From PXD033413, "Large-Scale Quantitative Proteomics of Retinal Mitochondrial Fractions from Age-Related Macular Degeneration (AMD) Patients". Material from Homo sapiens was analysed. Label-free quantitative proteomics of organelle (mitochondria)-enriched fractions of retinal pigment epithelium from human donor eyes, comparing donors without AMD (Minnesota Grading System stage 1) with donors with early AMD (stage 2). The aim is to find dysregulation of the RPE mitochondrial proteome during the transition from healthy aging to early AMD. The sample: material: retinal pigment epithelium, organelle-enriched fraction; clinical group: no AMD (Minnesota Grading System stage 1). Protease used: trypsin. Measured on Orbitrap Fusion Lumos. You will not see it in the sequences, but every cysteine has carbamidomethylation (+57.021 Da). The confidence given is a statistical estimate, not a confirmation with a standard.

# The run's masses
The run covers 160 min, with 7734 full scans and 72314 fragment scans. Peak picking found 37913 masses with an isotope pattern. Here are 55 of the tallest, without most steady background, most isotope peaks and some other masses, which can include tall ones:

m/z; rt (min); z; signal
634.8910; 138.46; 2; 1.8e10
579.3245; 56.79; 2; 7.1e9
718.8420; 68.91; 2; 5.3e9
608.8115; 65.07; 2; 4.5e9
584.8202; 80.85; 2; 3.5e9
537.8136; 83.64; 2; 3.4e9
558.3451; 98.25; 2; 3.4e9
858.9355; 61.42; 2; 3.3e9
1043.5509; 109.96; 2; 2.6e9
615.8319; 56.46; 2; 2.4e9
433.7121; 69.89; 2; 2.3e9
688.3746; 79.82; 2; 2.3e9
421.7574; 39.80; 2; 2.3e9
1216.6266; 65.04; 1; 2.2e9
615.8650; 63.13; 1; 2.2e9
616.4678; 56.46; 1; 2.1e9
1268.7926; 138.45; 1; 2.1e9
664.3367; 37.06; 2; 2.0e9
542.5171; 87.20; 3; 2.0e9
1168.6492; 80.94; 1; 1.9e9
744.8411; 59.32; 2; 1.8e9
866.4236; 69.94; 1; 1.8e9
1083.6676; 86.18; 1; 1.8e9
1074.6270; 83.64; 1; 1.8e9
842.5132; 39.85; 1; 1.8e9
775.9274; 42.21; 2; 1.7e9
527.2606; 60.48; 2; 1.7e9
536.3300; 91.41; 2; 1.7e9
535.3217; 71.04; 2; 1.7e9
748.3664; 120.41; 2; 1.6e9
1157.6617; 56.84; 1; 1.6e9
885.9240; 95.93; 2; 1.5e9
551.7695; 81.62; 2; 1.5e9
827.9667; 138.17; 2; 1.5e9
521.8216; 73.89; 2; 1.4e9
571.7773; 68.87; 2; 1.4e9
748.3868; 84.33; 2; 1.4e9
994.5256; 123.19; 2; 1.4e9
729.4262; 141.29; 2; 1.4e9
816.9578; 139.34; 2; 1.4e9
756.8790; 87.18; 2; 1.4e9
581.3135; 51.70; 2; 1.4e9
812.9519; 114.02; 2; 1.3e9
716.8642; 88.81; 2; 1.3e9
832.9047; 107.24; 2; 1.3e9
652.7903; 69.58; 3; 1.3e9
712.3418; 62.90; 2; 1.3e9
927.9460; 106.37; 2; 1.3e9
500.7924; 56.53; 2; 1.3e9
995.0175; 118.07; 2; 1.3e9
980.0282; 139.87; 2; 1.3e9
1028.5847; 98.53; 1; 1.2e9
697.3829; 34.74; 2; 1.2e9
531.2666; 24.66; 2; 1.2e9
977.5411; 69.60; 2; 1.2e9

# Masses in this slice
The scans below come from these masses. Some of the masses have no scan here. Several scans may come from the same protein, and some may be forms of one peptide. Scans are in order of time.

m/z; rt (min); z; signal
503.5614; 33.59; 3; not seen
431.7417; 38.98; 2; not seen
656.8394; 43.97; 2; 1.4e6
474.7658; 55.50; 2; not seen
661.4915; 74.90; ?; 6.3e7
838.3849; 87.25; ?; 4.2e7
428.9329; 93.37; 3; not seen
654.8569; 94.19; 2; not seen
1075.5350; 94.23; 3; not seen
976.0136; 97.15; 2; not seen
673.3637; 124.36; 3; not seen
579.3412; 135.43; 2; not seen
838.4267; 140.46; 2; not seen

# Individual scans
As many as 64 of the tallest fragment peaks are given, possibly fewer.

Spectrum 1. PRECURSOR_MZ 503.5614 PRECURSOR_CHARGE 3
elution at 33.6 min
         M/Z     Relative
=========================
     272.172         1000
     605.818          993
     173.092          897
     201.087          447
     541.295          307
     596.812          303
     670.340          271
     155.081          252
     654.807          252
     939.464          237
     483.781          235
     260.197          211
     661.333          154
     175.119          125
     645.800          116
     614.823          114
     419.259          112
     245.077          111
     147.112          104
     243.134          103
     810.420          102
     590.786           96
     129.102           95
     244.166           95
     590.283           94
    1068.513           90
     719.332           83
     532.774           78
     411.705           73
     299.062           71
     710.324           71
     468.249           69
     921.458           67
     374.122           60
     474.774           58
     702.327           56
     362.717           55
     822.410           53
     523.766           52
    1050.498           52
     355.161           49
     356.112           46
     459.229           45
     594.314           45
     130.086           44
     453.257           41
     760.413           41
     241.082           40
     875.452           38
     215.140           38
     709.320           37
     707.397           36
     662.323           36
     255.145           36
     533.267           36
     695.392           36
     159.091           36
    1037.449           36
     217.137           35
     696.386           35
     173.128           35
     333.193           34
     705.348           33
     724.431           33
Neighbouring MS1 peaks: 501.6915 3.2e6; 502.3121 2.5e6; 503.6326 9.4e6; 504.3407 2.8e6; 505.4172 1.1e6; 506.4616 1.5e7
Peak labels: -
ID: not identified

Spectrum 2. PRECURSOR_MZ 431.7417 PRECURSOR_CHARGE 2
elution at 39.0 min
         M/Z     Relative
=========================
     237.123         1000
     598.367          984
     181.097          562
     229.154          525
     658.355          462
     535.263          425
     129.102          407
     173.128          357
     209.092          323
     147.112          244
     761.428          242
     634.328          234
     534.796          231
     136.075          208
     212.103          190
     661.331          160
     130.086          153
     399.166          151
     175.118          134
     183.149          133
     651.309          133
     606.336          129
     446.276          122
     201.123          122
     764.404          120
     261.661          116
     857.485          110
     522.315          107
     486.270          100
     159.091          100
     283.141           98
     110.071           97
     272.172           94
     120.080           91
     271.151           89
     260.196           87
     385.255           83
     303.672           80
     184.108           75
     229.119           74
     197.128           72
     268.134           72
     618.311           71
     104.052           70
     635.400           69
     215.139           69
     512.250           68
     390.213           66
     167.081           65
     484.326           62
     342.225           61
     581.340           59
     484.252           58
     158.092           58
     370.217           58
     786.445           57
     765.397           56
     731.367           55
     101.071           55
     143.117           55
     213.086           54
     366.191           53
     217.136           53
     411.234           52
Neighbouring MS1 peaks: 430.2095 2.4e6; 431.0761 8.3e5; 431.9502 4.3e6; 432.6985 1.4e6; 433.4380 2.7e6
Peak labels:
237.123: a2
598.367: y5
229.154: y2
535.263: b4
761.428: y6
634.328: b5
136.075: Y immonium
606.336: a5
268.134: b4++
484.326: y4
581.340: y5-NH3
370.217: internal-NRV
366.191: b6++
ID: TYNRVPL - 99%

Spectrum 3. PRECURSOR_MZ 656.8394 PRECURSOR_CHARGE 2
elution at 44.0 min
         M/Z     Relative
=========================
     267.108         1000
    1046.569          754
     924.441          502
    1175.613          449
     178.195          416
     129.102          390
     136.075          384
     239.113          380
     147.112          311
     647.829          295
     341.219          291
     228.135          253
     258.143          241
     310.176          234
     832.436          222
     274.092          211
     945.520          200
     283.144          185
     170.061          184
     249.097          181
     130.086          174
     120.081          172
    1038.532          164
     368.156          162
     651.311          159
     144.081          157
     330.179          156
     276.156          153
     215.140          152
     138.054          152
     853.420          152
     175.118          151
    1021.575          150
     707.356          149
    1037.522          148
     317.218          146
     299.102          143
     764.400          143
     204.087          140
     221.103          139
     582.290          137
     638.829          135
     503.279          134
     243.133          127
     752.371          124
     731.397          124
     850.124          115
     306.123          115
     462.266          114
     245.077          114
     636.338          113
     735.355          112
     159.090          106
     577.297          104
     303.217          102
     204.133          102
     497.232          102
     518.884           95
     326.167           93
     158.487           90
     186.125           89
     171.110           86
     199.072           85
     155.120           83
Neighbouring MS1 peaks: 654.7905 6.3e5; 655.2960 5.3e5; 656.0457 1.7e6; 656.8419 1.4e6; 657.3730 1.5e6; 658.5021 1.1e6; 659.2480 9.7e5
Peak labels:
267.108: b2
1046.569: y9
924.441: b8
1175.613: y10
129.102: y1-H2O
239.113: a2
147.112: y1
647.829: prec-H2O++
341.219: internal-LNL
228.135: internal-LN
258.143: y2-H2O
832.436: y7
945.520: y8
249.097: b2-H2O
130.086: y1-NH3
1038.532: b9 M+1
368.156: b3
276.156: y2
215.140: internal-TL
1037.522: b9
582.290: b5
503.279: y4
243.133: internal-LE
731.397: y6
ID: HETLTS[Formyl]LNLEK - 80%; something else - 20%

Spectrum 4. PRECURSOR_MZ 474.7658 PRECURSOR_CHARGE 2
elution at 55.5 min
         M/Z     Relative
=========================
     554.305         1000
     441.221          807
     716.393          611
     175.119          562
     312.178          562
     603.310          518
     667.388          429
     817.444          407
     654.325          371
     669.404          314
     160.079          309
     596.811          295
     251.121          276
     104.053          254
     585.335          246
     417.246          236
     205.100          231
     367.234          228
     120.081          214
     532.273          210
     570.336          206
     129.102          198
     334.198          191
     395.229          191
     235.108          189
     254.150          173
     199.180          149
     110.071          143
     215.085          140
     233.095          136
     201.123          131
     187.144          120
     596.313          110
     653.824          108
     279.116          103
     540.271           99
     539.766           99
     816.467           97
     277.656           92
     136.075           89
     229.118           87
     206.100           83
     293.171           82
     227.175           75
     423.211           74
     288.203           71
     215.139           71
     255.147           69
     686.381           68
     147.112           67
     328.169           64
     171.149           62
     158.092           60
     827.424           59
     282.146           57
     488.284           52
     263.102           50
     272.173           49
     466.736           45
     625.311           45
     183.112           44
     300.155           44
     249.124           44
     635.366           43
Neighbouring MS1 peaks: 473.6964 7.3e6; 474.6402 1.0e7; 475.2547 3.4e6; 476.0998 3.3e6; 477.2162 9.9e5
Peak labels:
554.305: y4
441.221: y3
175.119: y1
312.178: y2
667.388: y5
367.234: a4
334.198: y5++
395.229: b4
254.150: a3
110.071: H immonium
277.656: y4++
423.211: y3-H2O
158.092: y1-NH3
282.146: b3
ID: Q[Ammonia-loss]GILLEHR - 70%; something else - 30%

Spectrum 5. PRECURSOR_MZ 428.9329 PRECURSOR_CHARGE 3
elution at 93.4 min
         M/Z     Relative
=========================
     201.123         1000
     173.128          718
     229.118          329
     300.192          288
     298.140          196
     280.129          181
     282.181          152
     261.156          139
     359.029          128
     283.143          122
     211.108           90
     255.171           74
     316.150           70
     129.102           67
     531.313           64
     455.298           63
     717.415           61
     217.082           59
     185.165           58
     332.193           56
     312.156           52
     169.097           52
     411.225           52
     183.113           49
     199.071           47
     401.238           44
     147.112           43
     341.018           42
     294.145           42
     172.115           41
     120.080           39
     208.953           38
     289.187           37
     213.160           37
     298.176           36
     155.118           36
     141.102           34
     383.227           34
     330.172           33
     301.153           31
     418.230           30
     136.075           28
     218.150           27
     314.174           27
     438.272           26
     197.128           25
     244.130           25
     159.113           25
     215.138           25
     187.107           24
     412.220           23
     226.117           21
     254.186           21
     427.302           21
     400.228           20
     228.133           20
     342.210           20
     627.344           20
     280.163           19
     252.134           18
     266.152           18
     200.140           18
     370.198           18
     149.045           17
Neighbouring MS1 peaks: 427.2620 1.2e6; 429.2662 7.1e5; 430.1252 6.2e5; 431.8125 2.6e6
Peak labels:
201.123: y2-NH3
300.192: internal-LSV
282.181: internal-LSV-H2O
129.102: y1-H2O
531.313: y5
455.298: b4
717.415: y7
147.112: y1
289.187: y3
418.230: y4
218.150: y2
438.272: b4-NH3
427.302: a4
342.210: b3
200.140: y2-H2O
ID: KVNLLSVLEAAK - 99%

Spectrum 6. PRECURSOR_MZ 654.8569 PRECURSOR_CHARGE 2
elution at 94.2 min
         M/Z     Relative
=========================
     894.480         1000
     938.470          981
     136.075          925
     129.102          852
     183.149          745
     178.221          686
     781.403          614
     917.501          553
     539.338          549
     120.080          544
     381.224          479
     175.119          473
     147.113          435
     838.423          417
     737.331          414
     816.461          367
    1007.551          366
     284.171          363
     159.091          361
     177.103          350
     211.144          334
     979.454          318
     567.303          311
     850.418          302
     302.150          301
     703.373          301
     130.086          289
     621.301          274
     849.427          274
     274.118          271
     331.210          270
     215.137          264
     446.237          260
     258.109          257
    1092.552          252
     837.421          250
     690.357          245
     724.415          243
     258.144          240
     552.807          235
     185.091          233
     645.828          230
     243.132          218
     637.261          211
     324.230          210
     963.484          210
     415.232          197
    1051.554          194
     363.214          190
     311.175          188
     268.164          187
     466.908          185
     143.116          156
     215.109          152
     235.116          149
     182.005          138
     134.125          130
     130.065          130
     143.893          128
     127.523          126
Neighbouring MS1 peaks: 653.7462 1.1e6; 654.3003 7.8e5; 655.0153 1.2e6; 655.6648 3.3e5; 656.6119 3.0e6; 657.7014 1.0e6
Peak labels:
894.480: y7
129.102: y1-H2O
781.403: y6
120.080: F immonium
381.224: y3
147.113: y1
284.171: y2
159.091: W immonium
177.103: a2
567.303: y4
302.150: b3
130.086: y1-NH3
552.807: y9++
324.230: internal-PLI
415.232: b4
363.214: y3-H2O
268.164: internal-GPL
ID: FGPLIVDWPHK - 99%

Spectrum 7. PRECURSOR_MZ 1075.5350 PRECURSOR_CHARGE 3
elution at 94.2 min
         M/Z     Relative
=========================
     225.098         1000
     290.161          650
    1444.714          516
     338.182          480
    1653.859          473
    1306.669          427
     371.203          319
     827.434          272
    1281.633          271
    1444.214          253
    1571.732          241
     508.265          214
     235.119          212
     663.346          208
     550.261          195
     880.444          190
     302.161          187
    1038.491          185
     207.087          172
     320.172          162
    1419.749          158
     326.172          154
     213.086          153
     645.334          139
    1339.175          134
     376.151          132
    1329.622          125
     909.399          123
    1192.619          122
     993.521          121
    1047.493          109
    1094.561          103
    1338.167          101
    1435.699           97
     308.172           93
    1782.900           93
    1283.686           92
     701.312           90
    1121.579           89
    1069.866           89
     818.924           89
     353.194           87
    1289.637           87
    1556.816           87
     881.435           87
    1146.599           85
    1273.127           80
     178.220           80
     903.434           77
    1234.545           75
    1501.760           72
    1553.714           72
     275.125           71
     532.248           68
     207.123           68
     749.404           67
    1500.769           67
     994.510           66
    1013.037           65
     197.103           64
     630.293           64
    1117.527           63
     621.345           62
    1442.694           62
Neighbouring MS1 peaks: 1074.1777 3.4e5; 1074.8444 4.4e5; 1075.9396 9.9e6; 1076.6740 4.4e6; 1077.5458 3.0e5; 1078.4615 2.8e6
Peak labels:
225.098: b2
1444.714: y25++ M+1
338.182: b3
1653.859: y14
1306.669: y11
371.203: y3
827.434: y14++
1281.633: y22++
1444.214: y25++
1571.732: b14
508.265: y4
235.119: internal-PH
663.346: b6
550.261: b5
880.444: y7
1038.491: b9
207.087: b2-H2O
320.172: b3-H2O
1419.749: y12
326.172: internal-LPD
213.086: internal-PD
645.334: b6-H2O
376.151: internal-PYD
1329.622: b12
1192.619: y10
993.521: y8
1338.167: y23++
1435.699: y25-NH3++
1782.900: y15
701.312: internal-PDLPYD
1121.579: y9
1069.866: prec-NH3+++
818.924: y14-NH3++
353.194: y3-H2O
1289.637: y11-NH3
1556.816: y13
1273.127: y22-NH3++
903.434: b16++
1553.714: b14-H2O
275.125: internal-HH
532.248: b5-H2O
207.123: internal-PH-CO
749.404: y6
1500.769: y26++
197.103: a2
621.345: y5
1442.694: b13
ID: HSLPDLPYDYGALEPHINAQIMQLHHSK - 99%

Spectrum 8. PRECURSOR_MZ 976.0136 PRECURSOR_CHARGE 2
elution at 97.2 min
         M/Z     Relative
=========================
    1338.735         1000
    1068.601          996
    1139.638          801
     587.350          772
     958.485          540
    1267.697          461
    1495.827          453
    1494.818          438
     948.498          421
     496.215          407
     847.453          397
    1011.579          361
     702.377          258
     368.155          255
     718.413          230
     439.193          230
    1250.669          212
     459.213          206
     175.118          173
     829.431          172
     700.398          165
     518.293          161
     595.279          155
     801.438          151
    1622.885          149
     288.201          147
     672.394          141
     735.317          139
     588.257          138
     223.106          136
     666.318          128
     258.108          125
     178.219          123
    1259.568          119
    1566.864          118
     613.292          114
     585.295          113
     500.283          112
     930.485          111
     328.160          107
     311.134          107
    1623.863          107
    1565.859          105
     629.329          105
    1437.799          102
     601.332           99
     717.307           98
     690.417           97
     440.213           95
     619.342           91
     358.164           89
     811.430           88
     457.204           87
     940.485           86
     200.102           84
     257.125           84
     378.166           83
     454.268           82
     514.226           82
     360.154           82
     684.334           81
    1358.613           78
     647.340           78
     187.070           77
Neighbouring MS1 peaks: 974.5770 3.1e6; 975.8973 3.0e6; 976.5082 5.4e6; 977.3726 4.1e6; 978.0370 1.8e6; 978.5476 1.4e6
Peak labels:
1338.735: y13
1068.601: y10
1139.638: y11
587.350: y5
1267.697: y12
1495.827: y15 M+1
1494.818: y15
496.215: b7-H2O
847.453: y18++
1011.579: y9
702.377: y6
368.155: b5-H2O
439.193: b6-H2O
1250.669: y12-NH3
175.118: y1
595.279: b8-H2O
801.438: y7
1622.885: y17
288.201: y2
666.318: b9-H2O
258.108: b3
1566.864: y16 M+1
613.292: b8
585.295: a8
328.160: internal-AQAG
311.134: b4-H2O
1565.859: y16
1437.799: y14
457.204: b6
200.102: internal-AQ
257.125: internal-QAG
514.226: b7
684.334: b9
187.070: b2
ID: EGAAGAGVAQAGPLVDGELLR - 99%

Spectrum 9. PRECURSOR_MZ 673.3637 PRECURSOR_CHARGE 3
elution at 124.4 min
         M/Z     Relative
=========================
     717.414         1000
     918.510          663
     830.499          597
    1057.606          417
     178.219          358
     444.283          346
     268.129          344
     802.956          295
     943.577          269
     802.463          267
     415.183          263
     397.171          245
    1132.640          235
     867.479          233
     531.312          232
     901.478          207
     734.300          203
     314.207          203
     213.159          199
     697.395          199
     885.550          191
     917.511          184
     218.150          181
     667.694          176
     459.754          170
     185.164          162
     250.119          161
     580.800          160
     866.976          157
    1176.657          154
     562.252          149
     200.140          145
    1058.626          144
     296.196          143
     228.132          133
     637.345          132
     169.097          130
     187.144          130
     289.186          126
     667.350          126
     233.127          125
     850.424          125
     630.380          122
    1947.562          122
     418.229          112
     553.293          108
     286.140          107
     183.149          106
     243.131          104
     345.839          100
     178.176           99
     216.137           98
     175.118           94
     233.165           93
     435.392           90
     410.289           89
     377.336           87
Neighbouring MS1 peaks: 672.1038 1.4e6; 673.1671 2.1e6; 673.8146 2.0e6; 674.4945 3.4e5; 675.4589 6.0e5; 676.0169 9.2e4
Relative to scan 5, this peptide measures about 733.29 Da heavier. Recurring here: that scan's y2, y3, y4, y5 and y7.
Peak labels:
717.414: y7
830.499: y8
268.129: b2-H2O
943.577: y9
802.463: y15++
415.183: b3
397.171: b3-H2O
867.479: y16++ M+1
531.312: y5
734.300: b6
314.207: internal-LLS
213.159: internal-VL
218.150: y2
667.694: prec-NH3+++
185.164: internal-VL-CO
866.976: y16++
562.252: b4
200.140: y2-H2O
296.196: internal-LLS-H2O
228.132: internal-NL
289.186: y3
630.380: y6
418.229: y4
286.140: b2
ID: [Formyl]-EKEFGDKVNLLSVLEAAK - 85%; something else - 15%

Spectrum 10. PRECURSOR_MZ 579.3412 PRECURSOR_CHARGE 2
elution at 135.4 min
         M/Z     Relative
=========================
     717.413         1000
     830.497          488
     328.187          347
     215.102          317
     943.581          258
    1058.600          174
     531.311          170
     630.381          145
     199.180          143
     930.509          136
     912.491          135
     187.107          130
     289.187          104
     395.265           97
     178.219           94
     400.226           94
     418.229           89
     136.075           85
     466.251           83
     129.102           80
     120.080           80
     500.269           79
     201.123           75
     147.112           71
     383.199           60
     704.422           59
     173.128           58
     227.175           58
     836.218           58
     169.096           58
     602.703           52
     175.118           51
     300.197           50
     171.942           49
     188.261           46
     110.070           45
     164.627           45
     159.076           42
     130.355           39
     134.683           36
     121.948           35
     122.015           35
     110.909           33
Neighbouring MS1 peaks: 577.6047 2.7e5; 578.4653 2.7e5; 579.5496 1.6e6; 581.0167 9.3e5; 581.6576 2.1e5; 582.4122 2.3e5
Against scan 5, the neutral mass is about 127.11 Da lighter. Shared peaks include scan 5's y1, y3, y4, y5 and y7. Moved by the same mass: scan 5's b3 to 215.102 (b2 here), b4 to 328.187 (b3 here).
Peak labels:
717.413: y7
830.497: y8
328.187: b3
215.102: b2
943.581: y9
1058.600: y10
531.311: y5
630.381: y6
199.180: internal-LL-CO
187.107: a2
289.187: y3
418.229: y4
129.102: y1-H2O
201.123: y2-NH3
147.112: y1
227.175: internal-LL
ID: VN[Deamidated]LLSVLEAAK - 99%

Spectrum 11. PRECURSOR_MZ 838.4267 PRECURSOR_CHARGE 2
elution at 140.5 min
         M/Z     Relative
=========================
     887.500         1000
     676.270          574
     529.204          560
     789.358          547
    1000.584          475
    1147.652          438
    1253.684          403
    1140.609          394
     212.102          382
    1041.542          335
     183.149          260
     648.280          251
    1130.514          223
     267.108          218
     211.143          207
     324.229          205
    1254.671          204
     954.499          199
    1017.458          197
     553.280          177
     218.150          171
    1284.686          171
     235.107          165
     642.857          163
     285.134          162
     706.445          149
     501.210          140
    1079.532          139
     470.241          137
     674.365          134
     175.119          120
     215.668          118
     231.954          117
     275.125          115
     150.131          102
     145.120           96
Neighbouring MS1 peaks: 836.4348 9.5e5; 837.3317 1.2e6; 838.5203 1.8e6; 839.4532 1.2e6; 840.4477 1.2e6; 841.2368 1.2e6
Peak labels:
887.500: y8
676.270: b5
529.204: b4
789.358: b6
1000.584: y9
1147.652: y10
183.149: internal-LP-CO
648.280: a5
267.108: internal-EH
211.143: internal-LP
218.150: y2
235.107: a2
642.857: y11++
285.134: internal-HF
501.210: a4
470.241: internal-PMLQ
ID: DFEHFLPMLQTVAK - 99%

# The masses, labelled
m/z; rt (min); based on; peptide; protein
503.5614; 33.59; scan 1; not assigned; -
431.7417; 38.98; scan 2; TYNRVPL; FAM162A
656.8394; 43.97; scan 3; HETLTS[Formyl]LNLEK (uncertain); FAM162A, if the peptide is right
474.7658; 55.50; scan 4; Q[Ammonia-loss]GILLEHR (uncertain); PRXL2A, if the peptide is right
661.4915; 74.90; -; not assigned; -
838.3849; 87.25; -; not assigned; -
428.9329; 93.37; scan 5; KVNLLSVLEAAK; PRXL2A
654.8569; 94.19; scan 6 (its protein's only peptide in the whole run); FGPLIVDWPHK; CPEB4 (rests on one peptide)
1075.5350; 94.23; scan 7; HSLPDLPYDYGALEPHINAQIMQLHHSK; SOD2
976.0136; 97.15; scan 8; EGAAGAGVAQAGPLVDGELLR; GRIPAP1
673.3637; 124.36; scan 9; [Formyl]-EKEFGDKVNLLSVLEAAK; PRXL2A
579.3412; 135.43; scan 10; VN[Deamidated]LLSVLEAAK; PRXL2A
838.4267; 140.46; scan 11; DFEHFLPMLQTVAK; MYL6

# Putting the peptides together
- Scans 5, 9 and 10: 3 peptides of Peroxiredoxin-like 2A (PRXL2A, Q9BRX8). These scans cover residues 200-217 of its 229 residues. Scan 4 may belong here too.